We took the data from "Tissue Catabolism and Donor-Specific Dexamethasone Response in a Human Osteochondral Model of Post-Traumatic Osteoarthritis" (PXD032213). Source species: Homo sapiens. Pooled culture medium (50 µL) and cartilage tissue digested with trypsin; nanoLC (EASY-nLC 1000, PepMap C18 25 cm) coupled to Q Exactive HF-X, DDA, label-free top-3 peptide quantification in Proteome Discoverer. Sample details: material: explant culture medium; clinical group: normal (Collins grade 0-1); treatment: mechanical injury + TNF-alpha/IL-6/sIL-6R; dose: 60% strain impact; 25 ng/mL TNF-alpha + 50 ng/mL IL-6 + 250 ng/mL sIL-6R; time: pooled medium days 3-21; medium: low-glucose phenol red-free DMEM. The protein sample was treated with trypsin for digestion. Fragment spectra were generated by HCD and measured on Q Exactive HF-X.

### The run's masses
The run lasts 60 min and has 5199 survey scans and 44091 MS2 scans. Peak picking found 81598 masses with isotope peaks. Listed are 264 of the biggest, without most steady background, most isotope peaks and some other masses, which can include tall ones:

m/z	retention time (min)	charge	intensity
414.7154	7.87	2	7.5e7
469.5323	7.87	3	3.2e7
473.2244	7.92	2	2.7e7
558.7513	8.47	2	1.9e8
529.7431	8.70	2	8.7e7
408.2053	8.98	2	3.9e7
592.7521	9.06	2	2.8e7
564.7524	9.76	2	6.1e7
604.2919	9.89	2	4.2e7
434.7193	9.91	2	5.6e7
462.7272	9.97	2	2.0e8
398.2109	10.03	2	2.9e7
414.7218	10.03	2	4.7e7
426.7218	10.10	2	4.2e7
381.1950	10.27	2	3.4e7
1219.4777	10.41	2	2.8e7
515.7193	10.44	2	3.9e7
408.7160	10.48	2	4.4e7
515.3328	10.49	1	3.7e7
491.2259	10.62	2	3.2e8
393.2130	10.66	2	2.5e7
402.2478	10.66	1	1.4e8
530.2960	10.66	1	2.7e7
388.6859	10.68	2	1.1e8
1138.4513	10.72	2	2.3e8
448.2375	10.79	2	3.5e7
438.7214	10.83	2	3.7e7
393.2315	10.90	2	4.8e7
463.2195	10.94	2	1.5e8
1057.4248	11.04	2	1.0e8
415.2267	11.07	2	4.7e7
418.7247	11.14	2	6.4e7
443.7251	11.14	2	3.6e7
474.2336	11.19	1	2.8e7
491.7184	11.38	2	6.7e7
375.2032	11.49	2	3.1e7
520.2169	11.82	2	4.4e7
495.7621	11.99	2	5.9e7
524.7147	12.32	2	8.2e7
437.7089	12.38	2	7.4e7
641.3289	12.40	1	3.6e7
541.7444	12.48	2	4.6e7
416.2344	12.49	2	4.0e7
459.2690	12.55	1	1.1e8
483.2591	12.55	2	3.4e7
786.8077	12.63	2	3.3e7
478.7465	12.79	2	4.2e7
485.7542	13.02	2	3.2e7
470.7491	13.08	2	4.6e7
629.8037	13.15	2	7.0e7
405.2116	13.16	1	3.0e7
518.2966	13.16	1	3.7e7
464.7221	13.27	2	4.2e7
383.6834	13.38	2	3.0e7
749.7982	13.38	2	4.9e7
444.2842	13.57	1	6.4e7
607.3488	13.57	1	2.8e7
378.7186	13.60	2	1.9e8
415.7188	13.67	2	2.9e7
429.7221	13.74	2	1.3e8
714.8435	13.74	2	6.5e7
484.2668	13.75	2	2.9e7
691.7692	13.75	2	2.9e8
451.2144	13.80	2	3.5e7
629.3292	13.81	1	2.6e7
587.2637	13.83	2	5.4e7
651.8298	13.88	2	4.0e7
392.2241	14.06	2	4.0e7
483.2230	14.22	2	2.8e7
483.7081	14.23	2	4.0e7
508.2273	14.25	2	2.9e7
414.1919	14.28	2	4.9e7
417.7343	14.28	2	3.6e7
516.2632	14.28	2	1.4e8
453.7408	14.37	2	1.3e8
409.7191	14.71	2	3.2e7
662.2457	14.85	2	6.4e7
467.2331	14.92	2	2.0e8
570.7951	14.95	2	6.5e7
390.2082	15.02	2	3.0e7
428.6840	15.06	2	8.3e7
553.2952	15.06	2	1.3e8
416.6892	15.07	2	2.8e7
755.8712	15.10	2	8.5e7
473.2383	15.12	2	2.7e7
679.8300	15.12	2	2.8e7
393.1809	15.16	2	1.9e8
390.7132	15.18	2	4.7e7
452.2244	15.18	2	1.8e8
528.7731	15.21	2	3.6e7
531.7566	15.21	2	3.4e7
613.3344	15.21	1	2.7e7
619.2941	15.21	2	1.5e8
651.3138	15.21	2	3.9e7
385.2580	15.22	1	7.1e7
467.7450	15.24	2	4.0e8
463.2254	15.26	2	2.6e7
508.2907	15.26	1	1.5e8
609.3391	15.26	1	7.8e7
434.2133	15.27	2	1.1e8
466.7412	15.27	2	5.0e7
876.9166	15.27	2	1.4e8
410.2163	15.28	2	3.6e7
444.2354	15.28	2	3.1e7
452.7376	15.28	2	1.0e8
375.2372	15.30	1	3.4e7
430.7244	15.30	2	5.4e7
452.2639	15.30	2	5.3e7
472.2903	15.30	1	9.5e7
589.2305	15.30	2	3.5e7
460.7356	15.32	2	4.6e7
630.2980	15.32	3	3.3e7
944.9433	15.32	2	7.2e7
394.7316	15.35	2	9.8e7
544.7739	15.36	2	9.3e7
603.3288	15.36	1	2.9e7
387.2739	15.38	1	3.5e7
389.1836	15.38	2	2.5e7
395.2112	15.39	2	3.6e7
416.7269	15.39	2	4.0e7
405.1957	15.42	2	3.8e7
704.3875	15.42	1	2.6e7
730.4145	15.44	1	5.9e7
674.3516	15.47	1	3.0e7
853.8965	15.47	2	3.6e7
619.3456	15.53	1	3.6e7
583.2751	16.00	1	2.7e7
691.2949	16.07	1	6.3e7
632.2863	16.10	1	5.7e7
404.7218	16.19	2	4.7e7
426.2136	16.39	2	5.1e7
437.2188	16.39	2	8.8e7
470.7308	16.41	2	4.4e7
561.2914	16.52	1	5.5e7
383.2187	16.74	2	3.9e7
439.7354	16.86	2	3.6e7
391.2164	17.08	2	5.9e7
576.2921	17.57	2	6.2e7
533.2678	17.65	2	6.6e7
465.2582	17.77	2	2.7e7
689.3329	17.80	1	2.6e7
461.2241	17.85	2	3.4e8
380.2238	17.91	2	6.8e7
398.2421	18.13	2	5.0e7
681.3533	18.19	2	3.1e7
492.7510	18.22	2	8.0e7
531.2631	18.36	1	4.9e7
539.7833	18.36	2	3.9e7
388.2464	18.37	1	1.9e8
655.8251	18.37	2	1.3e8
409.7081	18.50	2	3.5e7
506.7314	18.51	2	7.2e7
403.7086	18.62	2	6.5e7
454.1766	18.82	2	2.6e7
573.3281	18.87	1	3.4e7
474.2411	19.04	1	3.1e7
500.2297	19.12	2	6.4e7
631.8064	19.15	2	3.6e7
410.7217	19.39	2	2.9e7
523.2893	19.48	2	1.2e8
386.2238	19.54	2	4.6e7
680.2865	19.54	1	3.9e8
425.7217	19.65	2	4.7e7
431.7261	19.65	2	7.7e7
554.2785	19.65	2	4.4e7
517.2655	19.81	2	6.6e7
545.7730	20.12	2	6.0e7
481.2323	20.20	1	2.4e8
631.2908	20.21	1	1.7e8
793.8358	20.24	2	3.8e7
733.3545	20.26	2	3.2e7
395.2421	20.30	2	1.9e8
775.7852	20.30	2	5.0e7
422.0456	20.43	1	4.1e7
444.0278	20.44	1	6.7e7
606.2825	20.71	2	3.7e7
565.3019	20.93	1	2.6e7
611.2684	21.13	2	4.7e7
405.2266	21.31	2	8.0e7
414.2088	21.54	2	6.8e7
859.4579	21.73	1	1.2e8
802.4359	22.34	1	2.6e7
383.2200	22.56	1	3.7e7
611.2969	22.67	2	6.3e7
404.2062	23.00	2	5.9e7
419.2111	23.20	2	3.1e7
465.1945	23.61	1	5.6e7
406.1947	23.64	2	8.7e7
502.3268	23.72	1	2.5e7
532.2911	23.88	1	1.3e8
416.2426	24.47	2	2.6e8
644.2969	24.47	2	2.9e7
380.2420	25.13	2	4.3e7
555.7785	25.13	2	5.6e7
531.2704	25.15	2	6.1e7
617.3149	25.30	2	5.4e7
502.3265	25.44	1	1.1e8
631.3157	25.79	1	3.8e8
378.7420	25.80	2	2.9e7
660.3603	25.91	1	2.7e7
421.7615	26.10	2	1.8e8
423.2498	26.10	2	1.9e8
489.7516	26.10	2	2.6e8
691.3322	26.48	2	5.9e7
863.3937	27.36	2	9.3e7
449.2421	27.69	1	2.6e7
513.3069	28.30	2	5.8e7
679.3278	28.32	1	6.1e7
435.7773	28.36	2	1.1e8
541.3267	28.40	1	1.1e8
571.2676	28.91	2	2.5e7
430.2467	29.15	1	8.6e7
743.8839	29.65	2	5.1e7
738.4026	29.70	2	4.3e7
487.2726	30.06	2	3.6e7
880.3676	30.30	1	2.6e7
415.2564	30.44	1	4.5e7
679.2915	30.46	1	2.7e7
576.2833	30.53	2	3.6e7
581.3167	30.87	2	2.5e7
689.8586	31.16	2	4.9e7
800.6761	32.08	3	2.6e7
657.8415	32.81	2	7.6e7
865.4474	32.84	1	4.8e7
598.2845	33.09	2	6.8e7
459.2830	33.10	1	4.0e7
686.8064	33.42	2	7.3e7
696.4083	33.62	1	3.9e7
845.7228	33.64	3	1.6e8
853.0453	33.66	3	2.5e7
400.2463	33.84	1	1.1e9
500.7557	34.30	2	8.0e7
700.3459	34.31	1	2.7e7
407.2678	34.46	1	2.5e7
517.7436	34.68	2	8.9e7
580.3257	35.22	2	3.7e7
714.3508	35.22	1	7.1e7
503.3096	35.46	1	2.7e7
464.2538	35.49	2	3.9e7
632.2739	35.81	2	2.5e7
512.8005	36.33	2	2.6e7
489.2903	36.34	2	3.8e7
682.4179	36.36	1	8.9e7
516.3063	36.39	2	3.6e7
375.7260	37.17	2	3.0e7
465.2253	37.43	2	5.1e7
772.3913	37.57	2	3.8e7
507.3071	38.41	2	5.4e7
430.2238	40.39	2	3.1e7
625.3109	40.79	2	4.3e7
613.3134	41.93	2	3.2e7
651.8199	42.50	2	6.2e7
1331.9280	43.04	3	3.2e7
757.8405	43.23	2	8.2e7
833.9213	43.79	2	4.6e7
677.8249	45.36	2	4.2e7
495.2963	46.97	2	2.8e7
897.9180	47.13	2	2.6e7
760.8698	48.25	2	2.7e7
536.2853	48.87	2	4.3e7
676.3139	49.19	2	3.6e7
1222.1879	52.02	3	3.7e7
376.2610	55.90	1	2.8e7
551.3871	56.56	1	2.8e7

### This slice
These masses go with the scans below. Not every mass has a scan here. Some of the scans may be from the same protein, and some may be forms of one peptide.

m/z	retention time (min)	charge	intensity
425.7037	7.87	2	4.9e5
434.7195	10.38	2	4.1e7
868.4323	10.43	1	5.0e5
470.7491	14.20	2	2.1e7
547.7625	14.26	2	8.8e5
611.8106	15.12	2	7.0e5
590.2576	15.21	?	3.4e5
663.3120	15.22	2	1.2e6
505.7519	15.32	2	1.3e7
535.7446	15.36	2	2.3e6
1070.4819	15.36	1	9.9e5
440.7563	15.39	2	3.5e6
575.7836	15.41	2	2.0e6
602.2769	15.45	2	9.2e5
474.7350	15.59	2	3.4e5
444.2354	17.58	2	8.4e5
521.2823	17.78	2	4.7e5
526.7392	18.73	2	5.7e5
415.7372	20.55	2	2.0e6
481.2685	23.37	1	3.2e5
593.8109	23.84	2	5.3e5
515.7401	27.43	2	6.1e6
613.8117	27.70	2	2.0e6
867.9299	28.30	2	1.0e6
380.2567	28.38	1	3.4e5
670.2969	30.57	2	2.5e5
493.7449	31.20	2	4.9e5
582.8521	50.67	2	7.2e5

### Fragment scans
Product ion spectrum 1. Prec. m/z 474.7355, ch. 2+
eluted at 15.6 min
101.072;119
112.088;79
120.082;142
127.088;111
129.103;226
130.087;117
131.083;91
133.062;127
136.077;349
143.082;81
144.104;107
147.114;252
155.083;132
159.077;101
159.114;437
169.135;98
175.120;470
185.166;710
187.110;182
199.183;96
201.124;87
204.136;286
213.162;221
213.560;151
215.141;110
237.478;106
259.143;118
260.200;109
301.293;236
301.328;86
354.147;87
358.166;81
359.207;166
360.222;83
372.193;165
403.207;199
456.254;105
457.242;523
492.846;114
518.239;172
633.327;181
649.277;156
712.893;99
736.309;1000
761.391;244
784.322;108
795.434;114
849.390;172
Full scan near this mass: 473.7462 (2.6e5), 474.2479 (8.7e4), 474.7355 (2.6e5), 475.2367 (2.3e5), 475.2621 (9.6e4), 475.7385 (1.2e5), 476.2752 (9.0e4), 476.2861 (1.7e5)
Peaks accounted for: 112.088 [Imm-R-NH3] | 175.120 [y1+] | 185.166 [a2+] | 213.162 [b2+] | 403.207 [y3+] | 518.239 [y4+] | 649.277 [y5+] | 736.309 [y6+] | 849.390 [y7+]
Leading candidate: VLSMDNNR
Reliability: 0.99
Source protein: Keratin, type II cytoskeletal 6A (KRT6A, P02538) (or a close relative), a common contaminant

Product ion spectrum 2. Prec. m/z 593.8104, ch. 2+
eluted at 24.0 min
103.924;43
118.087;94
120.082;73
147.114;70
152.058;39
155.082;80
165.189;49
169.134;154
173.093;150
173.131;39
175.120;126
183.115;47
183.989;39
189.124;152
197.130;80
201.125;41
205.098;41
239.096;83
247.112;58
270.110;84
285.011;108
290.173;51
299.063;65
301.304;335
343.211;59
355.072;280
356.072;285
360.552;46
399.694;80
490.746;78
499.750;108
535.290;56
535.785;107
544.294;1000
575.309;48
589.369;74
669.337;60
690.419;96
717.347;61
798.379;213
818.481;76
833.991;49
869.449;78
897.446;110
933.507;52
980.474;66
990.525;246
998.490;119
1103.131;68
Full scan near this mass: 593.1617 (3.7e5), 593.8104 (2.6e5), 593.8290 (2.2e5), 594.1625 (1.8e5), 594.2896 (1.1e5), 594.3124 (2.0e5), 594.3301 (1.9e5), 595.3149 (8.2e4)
Peaks accounted for: 118.087 [y1+] | 189.124 [y2+] | 290.173 [y3+] | 343.211 [b3+] | 399.694 [b7++] | 490.746 [b9-H2O++] | 499.750 [b9++] | 669.337 [b6+] | 798.379 [b7+] | 869.449 [a8+] | 897.446 [b8+] | 980.474 [b9-H2O+] | 998.490 [b9+]
Leading candidate: SVRPNDEVTAV
Reliability: 0.99
Source protein: Prolactin-inducible protein (PIP, P12273)

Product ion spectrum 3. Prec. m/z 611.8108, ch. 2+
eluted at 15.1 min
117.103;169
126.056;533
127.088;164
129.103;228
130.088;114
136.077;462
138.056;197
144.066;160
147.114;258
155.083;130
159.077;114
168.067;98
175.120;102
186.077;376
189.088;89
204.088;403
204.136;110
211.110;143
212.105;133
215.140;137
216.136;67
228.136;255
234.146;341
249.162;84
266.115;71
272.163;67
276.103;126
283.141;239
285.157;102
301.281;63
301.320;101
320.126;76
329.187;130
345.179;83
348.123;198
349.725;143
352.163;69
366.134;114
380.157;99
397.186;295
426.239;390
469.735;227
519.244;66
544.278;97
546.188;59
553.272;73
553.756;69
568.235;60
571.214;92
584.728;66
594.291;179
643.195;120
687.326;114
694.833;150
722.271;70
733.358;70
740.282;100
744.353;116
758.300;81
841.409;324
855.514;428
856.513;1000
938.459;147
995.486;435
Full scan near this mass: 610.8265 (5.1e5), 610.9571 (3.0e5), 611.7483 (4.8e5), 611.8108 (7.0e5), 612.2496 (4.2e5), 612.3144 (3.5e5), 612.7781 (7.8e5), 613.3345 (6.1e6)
Peaks accounted for: 129.103 [y1-H2O+] | 130.088 [y1-NH3+] | 147.114 [y1+] | 204.136 [y2+] | 211.110 [b2-NH3+] | 228.136 [b2+] | 283.141 [int QGP] | 285.157 [b3+] | 469.735 [y10++] | 519.244 [y5+] | 553.272 [y12-H2O++] | 744.353 [y8+] | 841.409 [y9+] | 938.459 [y10+] | 995.486 [y11+]
Leading candidate: VQGPPGPAGEEGK
Reliability: 0.99
Source protein: Collagen alpha-1(I) chain (COL1A1, P02452)

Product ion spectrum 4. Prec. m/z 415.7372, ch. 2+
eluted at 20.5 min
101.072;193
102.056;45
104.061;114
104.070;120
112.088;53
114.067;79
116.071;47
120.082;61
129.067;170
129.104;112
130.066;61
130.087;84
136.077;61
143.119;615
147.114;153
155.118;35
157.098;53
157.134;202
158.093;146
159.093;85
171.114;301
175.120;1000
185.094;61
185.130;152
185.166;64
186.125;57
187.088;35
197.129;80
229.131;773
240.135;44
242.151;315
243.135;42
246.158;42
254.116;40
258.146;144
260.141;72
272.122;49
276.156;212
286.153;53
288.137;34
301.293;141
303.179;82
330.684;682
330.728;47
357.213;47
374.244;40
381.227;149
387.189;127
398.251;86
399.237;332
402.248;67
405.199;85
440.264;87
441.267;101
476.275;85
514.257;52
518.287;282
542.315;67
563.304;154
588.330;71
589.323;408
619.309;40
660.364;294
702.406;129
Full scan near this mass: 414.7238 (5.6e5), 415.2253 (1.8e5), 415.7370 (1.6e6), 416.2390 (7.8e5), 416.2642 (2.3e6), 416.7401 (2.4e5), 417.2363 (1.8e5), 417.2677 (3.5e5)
Peaks accounted for: 101.072 [a2+] | 102.056 [Imm-E] | 129.067 [b2+] | 129.104 [y1-H2O+] | 130.087 [y1-NH3+] | 147.114 [y1+] | 242.151 [b3+] | 258.146 [y2-H2O+] | 276.156 [y2+] | 387.189 [y3-H2O+] | 405.199 [y3+] | 518.287 [y4+] | 589.323 [y5+] | 702.406 [y6+]
Leading candidate: GALALEEK
Reliability: 0.95
Source protein: Myosin-9 (MYH9, P35579)

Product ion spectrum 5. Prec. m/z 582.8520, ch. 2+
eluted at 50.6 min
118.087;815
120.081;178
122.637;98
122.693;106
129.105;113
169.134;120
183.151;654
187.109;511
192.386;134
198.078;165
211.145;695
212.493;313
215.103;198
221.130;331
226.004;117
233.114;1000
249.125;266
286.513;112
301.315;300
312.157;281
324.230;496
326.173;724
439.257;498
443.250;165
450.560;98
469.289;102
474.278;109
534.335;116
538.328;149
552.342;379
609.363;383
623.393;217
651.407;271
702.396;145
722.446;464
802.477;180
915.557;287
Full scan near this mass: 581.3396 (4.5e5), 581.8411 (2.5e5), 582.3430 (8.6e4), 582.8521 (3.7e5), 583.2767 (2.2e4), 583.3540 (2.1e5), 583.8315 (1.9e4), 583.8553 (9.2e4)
Peaks accounted for: 118.087 [y1+] | 183.151 [a2+] | 211.145 [b2+] | 215.103 [y2-H2O+] | 233.114 [y2+] | 324.230 [b3+] | 326.173 [int PLD] | 439.257 [int PIID] | 443.250 [y4+] | 534.335 [b5-H2O+] | 538.328 [int PIIDV] | 552.342 [b5+] | 609.363 [int PIIDVA] | 651.407 [b6+] | 722.446 [b7+]
Leading candidate: LPIIDVAPLDV
Reliability: 0.99
Source protein: Collagen alpha-1(I) chain (COL1A1, P02452)

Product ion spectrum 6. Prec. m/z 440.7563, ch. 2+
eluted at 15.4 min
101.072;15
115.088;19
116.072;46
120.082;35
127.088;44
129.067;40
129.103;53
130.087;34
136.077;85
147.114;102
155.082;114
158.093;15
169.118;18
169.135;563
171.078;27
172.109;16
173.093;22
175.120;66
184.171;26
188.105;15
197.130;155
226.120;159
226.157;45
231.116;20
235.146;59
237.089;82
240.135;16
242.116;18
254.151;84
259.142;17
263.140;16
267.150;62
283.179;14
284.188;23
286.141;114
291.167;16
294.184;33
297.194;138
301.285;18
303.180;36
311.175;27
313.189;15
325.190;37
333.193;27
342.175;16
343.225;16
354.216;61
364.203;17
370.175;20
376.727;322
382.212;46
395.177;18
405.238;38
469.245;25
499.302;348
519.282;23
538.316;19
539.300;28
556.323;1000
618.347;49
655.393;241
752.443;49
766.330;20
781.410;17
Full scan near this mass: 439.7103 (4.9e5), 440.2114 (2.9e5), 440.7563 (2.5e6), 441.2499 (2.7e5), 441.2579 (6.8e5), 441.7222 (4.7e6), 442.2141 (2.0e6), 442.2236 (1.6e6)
Peaks accounted for: 101.072 [a2+] | 127.088 [int GP-CO] | 129.067 [b2+] | 155.082 [int GP] | 158.093 [y1-NH3+] | 169.135 [int PV-CO] | 175.120 [y1+] | 197.130 [int PV] | 226.120 [b3+] | 254.151 [int GPV] | 297.194 [a4+] | 303.180 [y3+] | 311.175 [int GPVG] | 325.190 [b4+] | 354.216 [a5+] | 364.203 [b5-H2O+] | 376.727 [y8++] | 382.212 [b5+] | 405.238 [y9++] | 499.302 [y5+] | 539.300 [y6-NH3+] | 556.323 [y6+] | 655.393 [y7+] | 752.443 [y8+]
Leading candidate: AGPVGPVGAR
Reliability: 0.99
Source protein: Collagen alpha-1(I) chain (COL1A1, P02452)

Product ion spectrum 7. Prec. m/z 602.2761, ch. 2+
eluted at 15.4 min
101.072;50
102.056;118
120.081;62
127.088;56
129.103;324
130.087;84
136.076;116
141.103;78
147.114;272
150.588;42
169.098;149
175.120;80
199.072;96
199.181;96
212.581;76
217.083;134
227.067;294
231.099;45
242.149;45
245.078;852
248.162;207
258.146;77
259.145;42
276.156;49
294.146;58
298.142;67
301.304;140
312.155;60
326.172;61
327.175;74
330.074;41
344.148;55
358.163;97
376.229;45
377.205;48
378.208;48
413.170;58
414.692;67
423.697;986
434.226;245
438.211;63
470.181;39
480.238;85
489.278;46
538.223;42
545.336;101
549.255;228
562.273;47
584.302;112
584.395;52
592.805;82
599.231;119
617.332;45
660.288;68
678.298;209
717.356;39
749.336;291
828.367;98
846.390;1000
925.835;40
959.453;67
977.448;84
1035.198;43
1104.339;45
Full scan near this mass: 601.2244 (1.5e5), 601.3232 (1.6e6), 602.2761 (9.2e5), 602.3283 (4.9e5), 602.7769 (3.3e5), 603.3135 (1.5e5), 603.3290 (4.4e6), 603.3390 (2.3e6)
Peaks accounted for: 102.056 [a1+] | 129.103 [y1-H2O+] | 130.087 [y1-NH3+] | 141.103 [int PA-CO] | 147.114 [y1+] | 169.098 [int PA] | 217.083 [a2+] | 227.067 [b2-H2O+] | 231.099 [int ET] | 245.078 [b2+] | 248.162 [y2+] | 298.142 [int PAE] | 326.172 [int DLP] | 358.163 [b3+] | 377.205 [y3+] | 413.170 [int PAEN(deam)] | 414.692 [y8-H2O++] | 423.697 [y8++] | 434.226 [y4+] | 480.238 [y9++] | 549.255 [y5+] | 599.231 [int PAEN(deam)GE] | 660.288 [y6-H2O+] | 678.298 [y6+] | 749.336 [y7+] | 846.390 [y8+]
Leading candidate: EDLPAEN(deam)GETK
Reliability: 0.99
Source protein: Non-histone chromosomal protein HMG-14 (HMGN1, P05114)

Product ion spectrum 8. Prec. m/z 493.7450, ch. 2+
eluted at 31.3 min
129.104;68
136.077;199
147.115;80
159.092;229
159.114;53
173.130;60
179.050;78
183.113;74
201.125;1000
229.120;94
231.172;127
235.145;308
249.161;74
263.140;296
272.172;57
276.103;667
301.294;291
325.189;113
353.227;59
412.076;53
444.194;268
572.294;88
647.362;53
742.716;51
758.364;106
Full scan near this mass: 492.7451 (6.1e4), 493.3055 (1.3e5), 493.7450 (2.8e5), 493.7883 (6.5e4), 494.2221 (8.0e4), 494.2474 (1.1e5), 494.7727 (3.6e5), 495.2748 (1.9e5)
Peaks accounted for: 159.092 [Imm-W] | 179.050 [y1+] | 201.125 [a2+] | 229.120 [b2+] | 276.103 [y2+] | 444.194 [y4+] | 572.294 [y5+] | 758.364 [y6+]
Leading candidate: DIWKPAPC(cam)
Reliability: 0.99
Source protein: Collagen alpha-2(V) chain (COL5A2, P05997)

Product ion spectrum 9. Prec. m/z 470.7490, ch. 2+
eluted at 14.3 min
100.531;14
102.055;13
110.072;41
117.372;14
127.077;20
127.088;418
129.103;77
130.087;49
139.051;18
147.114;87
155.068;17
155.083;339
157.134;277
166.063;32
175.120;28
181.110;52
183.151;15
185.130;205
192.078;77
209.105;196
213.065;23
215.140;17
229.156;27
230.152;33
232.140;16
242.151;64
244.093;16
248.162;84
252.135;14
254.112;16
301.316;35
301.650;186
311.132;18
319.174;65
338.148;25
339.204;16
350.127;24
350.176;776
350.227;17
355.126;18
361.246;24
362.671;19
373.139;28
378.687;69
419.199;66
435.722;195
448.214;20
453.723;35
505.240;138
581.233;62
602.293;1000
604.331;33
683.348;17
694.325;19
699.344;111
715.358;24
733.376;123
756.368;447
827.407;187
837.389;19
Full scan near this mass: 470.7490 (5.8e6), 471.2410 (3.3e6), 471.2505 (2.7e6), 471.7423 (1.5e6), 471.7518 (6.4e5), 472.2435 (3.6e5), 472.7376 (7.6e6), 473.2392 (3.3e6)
Peaks accounted for: 102.055 [Imm-E] | 127.088 [int GP-CO] | 155.083 [int GP] | 157.134 [a2+] | 175.120 [y1+] | 185.130 [b2+] | 232.140 [y2+] | 242.151 [b3+] | 252.135 [int GPP] | 301.650 [y6++] | 319.174 [y3+] | 339.204 [b4+] | 350.176 [y7++] | 378.687 [y8++] | 448.214 [y4+] | 505.240 [y5+] | 602.293 [y6+] | 699.344 [y7+] | 756.368 [y8+] | 827.407 [y9+]
Leading candidate: LAGPPGESGR
Reliability: 0.99
Source protein: Collagen alpha-1(I) chain (COL1A1, P02452)

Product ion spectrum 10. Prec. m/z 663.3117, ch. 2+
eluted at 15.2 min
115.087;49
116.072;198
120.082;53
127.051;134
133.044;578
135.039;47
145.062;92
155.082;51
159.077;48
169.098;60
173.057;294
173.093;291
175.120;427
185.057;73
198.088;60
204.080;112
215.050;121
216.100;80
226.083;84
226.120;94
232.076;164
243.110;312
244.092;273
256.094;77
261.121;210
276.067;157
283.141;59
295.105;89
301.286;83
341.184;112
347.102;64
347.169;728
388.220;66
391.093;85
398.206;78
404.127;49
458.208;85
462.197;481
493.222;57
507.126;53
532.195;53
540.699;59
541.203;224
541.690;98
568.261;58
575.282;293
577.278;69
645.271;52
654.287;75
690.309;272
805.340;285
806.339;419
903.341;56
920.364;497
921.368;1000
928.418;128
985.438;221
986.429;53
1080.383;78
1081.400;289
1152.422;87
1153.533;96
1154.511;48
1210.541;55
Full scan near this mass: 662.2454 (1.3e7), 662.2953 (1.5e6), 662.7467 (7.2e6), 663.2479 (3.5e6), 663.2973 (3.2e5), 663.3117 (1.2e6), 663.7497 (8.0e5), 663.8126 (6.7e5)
Peaks accounted for: 116.072 [y1+] | 127.051 [b2-H2O+] | 145.062 [b2+] | 155.082 [y2-H2O+] | 173.093 [y2+] | 226.120 [y3-H2O+] | 341.184 [y4+] | 398.206 [y5+] | 493.222 [b11++] | 568.261 [b13-H2O++] | 928.418 [b10+] | 985.438 [b11+] | 1153.533 [b13+] | 1210.541 [b14+]
Leading candidate: SGDRGETGPAGPAGP
Reliability: 0.75
Alternative assignments: something unlisted [0.25]
Source protein: Collagen alpha-1(I) chain (COL1A1, P02452), if the peptide is right

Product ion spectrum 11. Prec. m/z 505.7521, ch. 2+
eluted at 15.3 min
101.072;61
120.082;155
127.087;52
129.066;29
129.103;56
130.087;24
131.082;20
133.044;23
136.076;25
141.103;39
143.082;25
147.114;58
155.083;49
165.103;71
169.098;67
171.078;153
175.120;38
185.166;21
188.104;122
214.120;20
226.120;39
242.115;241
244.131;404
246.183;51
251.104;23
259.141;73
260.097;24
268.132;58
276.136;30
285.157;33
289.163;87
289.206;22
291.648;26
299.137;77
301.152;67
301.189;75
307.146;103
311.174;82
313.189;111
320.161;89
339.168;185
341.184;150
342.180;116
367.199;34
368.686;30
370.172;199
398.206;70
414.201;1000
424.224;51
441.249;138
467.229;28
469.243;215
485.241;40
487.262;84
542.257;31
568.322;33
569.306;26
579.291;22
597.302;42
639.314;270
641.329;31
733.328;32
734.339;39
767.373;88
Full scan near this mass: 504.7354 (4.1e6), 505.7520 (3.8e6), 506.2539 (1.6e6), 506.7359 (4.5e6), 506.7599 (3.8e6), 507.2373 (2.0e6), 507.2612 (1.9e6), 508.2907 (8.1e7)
Peaks accounted for: none
Leading candidate: unidentified

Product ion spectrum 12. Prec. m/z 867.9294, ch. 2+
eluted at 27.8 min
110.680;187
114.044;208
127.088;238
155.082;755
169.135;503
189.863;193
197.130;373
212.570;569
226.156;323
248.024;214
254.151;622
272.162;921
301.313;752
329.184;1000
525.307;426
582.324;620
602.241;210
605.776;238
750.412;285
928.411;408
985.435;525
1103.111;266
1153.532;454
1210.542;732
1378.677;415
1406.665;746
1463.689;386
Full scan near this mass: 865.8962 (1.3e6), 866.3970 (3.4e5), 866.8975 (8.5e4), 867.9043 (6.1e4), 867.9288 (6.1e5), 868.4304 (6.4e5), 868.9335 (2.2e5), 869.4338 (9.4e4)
Peaks accounted for: 127.088 [int GP-CO] | 155.082 [int GP] | 169.135 [int PV-CO] | 197.130 [int PV] | 254.151 [y3-H2O+] | 272.162 [y3+] | 329.184 [y4+] | 525.307 [y6+] | 582.324 [y7+] | 605.776 [b14++] | 750.412 [y9+] | 928.411 [b10+] | 985.435 [b11+] | 1153.532 [b13+] | 1210.542 [b14+] | 1378.677 [a16+] | 1406.665 [b16+] | 1463.689 [b17+]
Leading candidate: SGDRGETGPAGPAGPVGPVG
Reliability: 0.90
Source protein: Collagen alpha-1(I) chain (COL1A1, P02452)

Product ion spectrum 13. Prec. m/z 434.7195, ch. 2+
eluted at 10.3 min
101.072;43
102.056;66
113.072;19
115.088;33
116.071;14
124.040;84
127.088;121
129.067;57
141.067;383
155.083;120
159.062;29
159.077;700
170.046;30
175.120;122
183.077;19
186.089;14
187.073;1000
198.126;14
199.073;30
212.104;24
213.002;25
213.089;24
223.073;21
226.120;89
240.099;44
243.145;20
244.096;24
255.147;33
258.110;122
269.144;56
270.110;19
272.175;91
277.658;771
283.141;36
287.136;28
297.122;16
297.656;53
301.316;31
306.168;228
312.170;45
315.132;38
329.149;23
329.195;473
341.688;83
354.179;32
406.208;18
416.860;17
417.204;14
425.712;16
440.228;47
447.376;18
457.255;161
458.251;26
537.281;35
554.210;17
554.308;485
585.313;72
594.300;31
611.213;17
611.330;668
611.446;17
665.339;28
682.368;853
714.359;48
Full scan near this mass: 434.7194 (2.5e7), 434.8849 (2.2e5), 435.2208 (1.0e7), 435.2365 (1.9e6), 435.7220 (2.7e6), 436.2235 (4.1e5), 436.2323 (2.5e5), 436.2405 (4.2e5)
Peaks accounted for: 101.072 [Imm-Q] | 102.056 [Imm-E] | 127.088 [int GP-CO] | 129.067 [int AG] | 155.083 [int GP] | 159.077 [a2+] | 175.120 [y1+] | 186.089 [int QG] | 187.073 [b2+] | 198.126 [int PQ-CO] | 226.120 [int PQ] | 240.099 [b3-H2O+] | 255.147 [y2-NH3+] | 258.110 [b3+] | 269.144 [y5-NH3++] | 272.175 [y2+] | 277.658 [y5++] | 283.141 [int GPQ] | 287.136 [a4+] | 297.122 [b4-H2O+] | 297.656 [y6-NH3++] | 306.168 [y6++] | 312.170 [y3-NH3+] | 315.132 [b4+] | 329.195 [y3+] | 341.688 [y7++] | 354.179 [int AGPQ] | 406.208 [y8++] | 425.712 [precursor-H2O++] | 440.228 [y4-NH3+] | 457.255 [y4+] | 537.281 [y5-NH3+] | 554.308 [y5+] | 594.300 [y6-NH3+] | 611.330 [y6+] | 665.339 [y7-NH3+] | 682.368 [y7+]
Leading candidate: GEAGPQGPR
Reliability: 0.99
Source protein: Collagen alpha-1(I) chain (COL1A1, P02452)

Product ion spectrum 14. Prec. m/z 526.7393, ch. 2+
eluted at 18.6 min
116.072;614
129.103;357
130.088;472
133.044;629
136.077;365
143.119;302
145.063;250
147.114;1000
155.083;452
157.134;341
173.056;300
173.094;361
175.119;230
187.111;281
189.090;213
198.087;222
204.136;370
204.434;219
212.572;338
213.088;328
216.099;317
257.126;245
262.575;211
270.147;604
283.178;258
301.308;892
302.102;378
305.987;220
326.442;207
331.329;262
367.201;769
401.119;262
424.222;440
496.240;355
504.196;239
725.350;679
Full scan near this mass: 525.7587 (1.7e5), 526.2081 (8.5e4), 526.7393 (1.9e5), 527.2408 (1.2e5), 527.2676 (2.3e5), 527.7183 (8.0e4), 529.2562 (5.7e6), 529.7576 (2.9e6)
Peaks accounted for: 116.072 [y1+] | 145.063 [a2+] | 155.083 [y2-H2O+] | 173.056 [b2+] | 173.094 [y2+] | 257.126 [int GAQ] | 270.147 [y3+] | 302.102 [b3+] | 367.201 [y4+] | 424.222 [y5+]
Leading candidate: DGEAGAQGPPGP
Reliability: 0.99
Source protein: Collagen alpha-1(I) chain (COL1A1, P02452)

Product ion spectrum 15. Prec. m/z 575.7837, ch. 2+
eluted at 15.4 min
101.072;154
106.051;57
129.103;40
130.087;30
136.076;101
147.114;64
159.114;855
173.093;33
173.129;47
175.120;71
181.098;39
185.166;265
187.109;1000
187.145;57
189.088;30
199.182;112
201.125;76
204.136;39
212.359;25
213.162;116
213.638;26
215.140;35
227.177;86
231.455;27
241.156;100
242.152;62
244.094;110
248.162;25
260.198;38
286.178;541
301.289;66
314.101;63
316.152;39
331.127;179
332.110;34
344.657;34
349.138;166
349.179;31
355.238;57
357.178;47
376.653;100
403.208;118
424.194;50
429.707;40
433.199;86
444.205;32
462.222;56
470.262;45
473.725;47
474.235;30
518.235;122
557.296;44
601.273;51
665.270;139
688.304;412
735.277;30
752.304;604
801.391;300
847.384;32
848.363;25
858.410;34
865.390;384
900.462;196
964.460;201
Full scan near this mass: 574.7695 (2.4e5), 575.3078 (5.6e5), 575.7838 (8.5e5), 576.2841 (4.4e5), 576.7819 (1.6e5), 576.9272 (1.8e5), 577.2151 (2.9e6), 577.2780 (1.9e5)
Compared with scan 1, this peptide measures about 202.10 Da heavier. Recurring here: that scan's y1+, y3+ and y4+.
Peaks accounted for: 159.114 [a2+] | 173.129 [int LS-CO] | 175.120 [y1+] | 185.166 [int VL-CO] | 187.109 [b2+] | 201.125 [int LS] | 213.162 [int VL] | 286.178 [b3+] | 344.657 [y6-CH4SO++] | 376.653 [y6++] | 403.208 [y3+] | 424.194 [y7-H2O++] | 433.199 [y7++] | 473.725 [y8-H2O++] | 518.235 [y4+] | 601.273 [y5-CH4SO+] | 665.270 [y5+] | 688.304 [y6-CH4SO+] | 735.277 [y6-NH3+] | 752.304 [y6+] | 801.391 [y7-CH4SO+] | 847.384 [y7-H2O+] | 848.363 [y7-NH3+] | 865.390 [y7+] | 900.462 [y8-CH4SO+] | 964.460 [y8+]
Leading candidate: SVVLSM(ox)DNNR
Reliability: 0.99
Source protein: Keratin, type II cytoskeletal 6A (KRT6A, P02538) (or a close relative), a common contaminant

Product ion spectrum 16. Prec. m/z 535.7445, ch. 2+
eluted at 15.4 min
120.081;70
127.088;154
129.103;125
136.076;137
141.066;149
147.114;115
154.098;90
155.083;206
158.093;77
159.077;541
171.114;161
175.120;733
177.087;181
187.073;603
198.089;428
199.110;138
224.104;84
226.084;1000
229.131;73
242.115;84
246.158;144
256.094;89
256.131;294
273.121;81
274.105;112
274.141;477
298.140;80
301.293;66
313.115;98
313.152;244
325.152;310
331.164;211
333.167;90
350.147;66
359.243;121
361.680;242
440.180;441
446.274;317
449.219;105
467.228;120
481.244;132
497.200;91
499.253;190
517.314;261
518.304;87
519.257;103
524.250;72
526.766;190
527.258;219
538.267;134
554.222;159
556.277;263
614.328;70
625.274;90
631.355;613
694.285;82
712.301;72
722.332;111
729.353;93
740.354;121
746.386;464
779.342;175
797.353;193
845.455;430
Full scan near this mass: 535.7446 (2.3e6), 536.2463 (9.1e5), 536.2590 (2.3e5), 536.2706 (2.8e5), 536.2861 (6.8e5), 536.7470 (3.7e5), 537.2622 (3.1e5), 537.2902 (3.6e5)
Peaks accounted for: 159.077 [a2+] | 177.087 [y2+] | 187.073 [b2+] | 224.104 [int SGP-H2O] | 242.115 [int SGP] | 256.094 [b3-H2O+] | 256.131 [y3-H2O+] | 274.105 [b3+] | 274.141 [y3+] | 313.115 [b4-H2O+] | 313.152 [y4-H2O+] | 331.164 [y4+] | 467.228 [int PSGPAG] | 481.244 [y6-H2O+] | 497.200 [b6-H2O+] | 499.253 [y6+] | 538.267 [y7-H2O+] | 554.222 [b7-H2O+] | 556.277 [y7+] | 740.354 [y9+] | 779.342 [b10-H2O+] | 797.353 [b10+]
Leading candidate: GESGPSGPAGPTG
Reliability: 0.99
Source protein: Collagen alpha-1(I) chain (COL1A1, P02452)

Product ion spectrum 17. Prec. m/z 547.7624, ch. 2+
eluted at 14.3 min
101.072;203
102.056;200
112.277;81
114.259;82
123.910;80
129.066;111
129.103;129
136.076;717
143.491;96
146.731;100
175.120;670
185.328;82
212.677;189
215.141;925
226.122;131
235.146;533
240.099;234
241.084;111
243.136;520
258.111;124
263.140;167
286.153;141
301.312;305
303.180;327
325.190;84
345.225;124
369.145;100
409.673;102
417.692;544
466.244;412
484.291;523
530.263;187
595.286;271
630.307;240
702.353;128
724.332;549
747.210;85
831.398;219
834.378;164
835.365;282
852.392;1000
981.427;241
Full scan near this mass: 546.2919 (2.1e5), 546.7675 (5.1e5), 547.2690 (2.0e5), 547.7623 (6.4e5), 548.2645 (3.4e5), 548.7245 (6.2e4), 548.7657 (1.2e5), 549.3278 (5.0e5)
Peaks accounted for: 101.072 [Imm-Q] | 102.056 [Imm-E] | 136.076 [Imm-Y] | 175.120 [y1+] | 215.141 [a2+] | 240.099 [int EQ-H2O] | 243.136 [b2+] | 258.111 [int EQ] | 286.153 [y2-NH3+] | 303.180 [y2+] | 417.692 [y6-H2O++] | 466.244 [y3+] | 595.286 [y4+] | 724.332 [y5+] | 834.378 [y6-H2O+] | 835.365 [y6-NH3+] | 852.392 [y6+] | 981.427 [y7+]
Leading candidate: LEQEEYQR
Reliability: 0.99
Source protein: Myosin-9 (MYH9, P35579) (or a close relative)

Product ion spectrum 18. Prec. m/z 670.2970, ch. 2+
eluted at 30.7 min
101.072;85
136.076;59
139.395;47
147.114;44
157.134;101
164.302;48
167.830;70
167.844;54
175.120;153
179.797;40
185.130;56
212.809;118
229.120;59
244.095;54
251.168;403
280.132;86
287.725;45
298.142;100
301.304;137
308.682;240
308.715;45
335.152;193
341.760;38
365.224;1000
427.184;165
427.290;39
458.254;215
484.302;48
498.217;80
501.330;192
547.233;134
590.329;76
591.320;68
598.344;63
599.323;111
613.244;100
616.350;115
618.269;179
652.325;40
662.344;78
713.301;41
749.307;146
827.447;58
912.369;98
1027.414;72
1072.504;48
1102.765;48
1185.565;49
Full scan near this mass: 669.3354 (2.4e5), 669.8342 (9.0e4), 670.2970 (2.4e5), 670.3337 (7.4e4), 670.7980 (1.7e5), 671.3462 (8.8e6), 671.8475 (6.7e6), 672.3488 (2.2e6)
Peaks accounted for: 101.072 [Imm-Q] | 136.076 [Imm-Y] | 157.134 [a2+] | 175.120 [y1+] | 185.130 [b2+] | 335.152 [y2+] | 547.233 [y4+] | 618.269 [y5+] | 749.307 [y6+] | 912.369 [y7+] | 1027.414 [y8+]
Leading candidate: ALQDYMAPDC(cam)R
Reliability: 0.99
Source protein: Melanoma-derived growth regulatory protein (MIA, Q16674)

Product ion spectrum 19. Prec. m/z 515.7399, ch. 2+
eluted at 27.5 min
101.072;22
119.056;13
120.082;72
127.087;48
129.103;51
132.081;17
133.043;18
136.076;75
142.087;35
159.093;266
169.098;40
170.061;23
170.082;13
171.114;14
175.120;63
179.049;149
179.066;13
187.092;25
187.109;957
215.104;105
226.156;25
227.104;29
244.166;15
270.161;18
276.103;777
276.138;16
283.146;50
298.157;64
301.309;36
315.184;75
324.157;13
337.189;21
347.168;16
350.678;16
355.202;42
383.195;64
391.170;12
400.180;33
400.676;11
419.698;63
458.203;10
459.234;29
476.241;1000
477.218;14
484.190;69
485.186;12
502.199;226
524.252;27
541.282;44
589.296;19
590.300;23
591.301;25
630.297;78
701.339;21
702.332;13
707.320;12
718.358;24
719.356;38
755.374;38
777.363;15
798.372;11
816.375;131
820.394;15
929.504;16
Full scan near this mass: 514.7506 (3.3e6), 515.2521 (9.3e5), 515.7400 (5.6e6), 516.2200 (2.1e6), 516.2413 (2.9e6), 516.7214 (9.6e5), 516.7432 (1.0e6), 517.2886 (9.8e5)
Peaks accounted for: 133.043 [Imm-C(cam)] | 159.093 [Imm-W] | 179.049 [y1+] | 187.109 [a2+] | 215.104 [b2+] | 226.156 [int KP] | 227.104 [int PE] | 276.103 [y2+] | 315.184 [int WK] | 324.157 [int PEP] | 337.189 [int KPE-H2O] | 355.202 [int KPE] | 400.180 [y6-NH3++] | 484.190 [y4-H2O+] | 502.199 [y4+] | 541.282 [int WKPE] | 630.297 [y5+] | 755.374 [b6+] | 798.372 [y6-H2O+] | 816.375 [y6+]
Leading candidate: DVWKPEPC(cam)
Reliability: 0.98
Source protein: Collagen alpha-1(I) chain (COL1A1, P02452) (or a close relative)

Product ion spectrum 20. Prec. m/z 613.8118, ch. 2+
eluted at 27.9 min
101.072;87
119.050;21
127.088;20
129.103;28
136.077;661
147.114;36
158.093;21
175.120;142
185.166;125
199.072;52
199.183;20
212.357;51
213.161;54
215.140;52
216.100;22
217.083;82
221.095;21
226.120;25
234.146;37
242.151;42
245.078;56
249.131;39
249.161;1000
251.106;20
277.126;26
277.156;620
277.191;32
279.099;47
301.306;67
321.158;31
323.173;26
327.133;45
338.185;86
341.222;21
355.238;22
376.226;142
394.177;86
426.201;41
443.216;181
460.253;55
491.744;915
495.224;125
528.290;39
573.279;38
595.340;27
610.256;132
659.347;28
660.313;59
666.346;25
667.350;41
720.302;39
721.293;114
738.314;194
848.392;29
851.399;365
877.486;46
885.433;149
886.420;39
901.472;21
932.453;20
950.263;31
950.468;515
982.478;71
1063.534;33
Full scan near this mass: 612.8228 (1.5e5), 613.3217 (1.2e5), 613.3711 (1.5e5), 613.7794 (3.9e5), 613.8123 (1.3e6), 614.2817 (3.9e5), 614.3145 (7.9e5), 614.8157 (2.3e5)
Peaks accounted for: 101.072 [Imm-Q] | 129.103 [y1-H2O+] | 136.077 [Imm-Y] | 147.114 [y1+] | 185.166 [int IV-CO] | 199.072 [int DT-H2O] | 213.161 [int IV] | 217.083 [int DT] | 234.146 [y2+] | 242.151 [int LQ] | 249.161 [a2+] | 277.156 [b2+] | 341.222 [int VLQ] | 376.226 [b3+] | 394.177 [y3+] | 426.201 [y7++] | 495.224 [y4+] | 610.256 [y5+] | 720.302 [y6-H2O+] | 721.293 [y6-NH3+] | 738.314 [y6+] | 851.399 [y7+] | 932.453 [y8-H2O+] | 950.468 [y8+]
Leading candidate: YIVLQDTC(cam)SK
Reliability: 0.99
Source protein: Collagen alpha-2(V) chain (COL5A2, P05997)

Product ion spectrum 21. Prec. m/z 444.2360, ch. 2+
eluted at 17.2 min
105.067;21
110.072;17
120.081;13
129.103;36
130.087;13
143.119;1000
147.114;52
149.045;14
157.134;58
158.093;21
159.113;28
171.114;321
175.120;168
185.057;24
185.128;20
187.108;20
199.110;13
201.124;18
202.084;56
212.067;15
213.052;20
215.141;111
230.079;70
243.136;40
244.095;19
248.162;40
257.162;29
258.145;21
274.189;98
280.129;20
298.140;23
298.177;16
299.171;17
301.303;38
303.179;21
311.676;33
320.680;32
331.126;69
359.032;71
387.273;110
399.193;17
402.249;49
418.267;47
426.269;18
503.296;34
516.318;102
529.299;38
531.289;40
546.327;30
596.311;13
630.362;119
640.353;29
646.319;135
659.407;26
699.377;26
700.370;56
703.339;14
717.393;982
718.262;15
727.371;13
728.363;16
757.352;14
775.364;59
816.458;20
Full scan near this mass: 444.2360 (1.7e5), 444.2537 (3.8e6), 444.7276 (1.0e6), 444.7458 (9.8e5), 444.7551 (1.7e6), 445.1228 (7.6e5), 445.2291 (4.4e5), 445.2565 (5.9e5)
Peaks accounted for: 157.134 [a2+] | 158.093 [y1-NH3+] | 175.120 [y1+] | 185.128 [b2+] | 303.179 [y2+] | 531.289 [y4+] | 703.339 [y6+]
Leading candidate: AIDGIN(deam)QR
Reliability: 0.40
Alternative assignments: ADAENIVR [0.15]; something unlisted [0.45]
More than one sequence is compatible with the scan.
Source protein: Cathelicidin antimicrobial peptide (CAMP, P49913), if the peptide is right

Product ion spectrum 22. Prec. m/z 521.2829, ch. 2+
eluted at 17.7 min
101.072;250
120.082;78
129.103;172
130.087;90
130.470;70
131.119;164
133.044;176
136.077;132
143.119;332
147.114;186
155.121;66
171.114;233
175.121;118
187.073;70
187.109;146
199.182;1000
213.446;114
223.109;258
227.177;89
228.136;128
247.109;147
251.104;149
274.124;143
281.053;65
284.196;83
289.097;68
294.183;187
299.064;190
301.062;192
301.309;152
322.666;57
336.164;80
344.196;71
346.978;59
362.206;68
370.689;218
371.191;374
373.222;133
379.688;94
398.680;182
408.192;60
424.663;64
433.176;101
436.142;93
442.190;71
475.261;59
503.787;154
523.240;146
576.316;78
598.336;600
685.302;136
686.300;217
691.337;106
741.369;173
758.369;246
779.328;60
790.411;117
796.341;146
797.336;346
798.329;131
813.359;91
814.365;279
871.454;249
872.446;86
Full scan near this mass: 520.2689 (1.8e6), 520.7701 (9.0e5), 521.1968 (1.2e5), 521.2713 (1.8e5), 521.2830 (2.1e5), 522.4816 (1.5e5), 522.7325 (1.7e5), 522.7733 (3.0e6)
Peaks accounted for: 101.072 [Imm-Q] | 133.044 [Imm-C(cam)] | 143.119 [a2+] | 171.114 [b2+] | 175.121 [y1+] | 284.196 [b3+] | 373.222 [y3+] | 379.688 [y6++] | 598.336 [y5+] | 758.369 [y6+] | 871.454 [y7+]
Leading candidate: AVLC(cam)PQPTR
Reliability: 0.98
Source protein: Ras-related C3 botulinum toxin substrate 2 (RAC2, P15153)

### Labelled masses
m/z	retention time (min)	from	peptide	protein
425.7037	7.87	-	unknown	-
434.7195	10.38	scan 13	GEAGPQGPR	COL1A1
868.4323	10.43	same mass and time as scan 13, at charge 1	GEAGPQGPR	COL1A1
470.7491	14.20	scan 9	LAGPPGESGR	COL1A1
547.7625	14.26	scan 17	LEQEEYQR	MYH9 (or a close relative)
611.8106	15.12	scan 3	VQGPPGPAGEEGK	COL1A1
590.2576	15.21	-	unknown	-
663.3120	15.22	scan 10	SGDRGETGPAGPAGP (uncertain)	COL1A1, if the peptide is right
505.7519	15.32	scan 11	unknown	-
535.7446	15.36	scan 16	GESGPSGPAGPTG	COL1A1
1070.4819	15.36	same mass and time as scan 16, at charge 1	GESGPSGPAGPTG	COL1A1
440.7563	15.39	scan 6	AGPVGPVGAR	COL1A1
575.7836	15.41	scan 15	SVVLSM(ox)DNNR	KRT6A (or a close relative), a contaminant
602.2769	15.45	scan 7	EDLPAEN(deam)GETK	HMGN1
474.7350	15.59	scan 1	VLSMDNNR	KRT6A (or a close relative), a contaminant
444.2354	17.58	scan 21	AIDGIN(deam)QR (only a guess)	CAMP, if the peptide is right
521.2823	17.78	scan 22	AVLC(cam)PQPTR	RAC2
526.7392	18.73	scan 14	DGEAGAQGPPGP	COL1A1
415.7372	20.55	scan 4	GALALEEK	MYH9
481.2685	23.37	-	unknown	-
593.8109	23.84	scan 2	SVRPNDEVTAV	PIP
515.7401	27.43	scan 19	DVWKPEPC(cam)	COL1A1 (or a close relative)
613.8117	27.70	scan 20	YIVLQDTC(cam)SK	COL5A2
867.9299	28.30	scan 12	SGDRGETGPAGPAGPVGPVG	COL1A1
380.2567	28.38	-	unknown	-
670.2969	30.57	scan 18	ALQDYMAPDC(cam)R	MIA
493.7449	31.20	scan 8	DIWKPAPC(cam)	COL5A2
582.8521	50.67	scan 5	LPIIDVAPLDV	COL1A1

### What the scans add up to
- Scans 1 and 15: 2 peptides of Keratin, type II cytoskeletal 6A (KRT6A, P02538), a common contaminant. These scans cover residues 317-326 of its 564 residues. Each could also come from a close relative.
- Scans 3, 5, 6, 9, 12, 13, 14, 16 and 19: 9 peptides of Collagen alpha-1(I) chain (COL1A1, P02452). These scans cover residues 51-58, 353-361, 456-468, 613-624, 782-794, 1005-1014, 1063-1084 and 1437-1447 of its 1464 residues. 1 of the peptides could also come from a close relative. Scan 10 may belong here too.
- Scans 4 and 17: 2 peptides of Myosin-9 (MYH9, P35579). These scans cover residues 487-494 and 1717-1724 of its 1960 residues. 1 of the peptides could also come from a close relative.
- Scans 8 and 20: 2 peptides of Collagen alpha-2(V) chain (COL5A2, P05997). These scans cover residues 52-59 and 1443-1452 of its 1499 residues.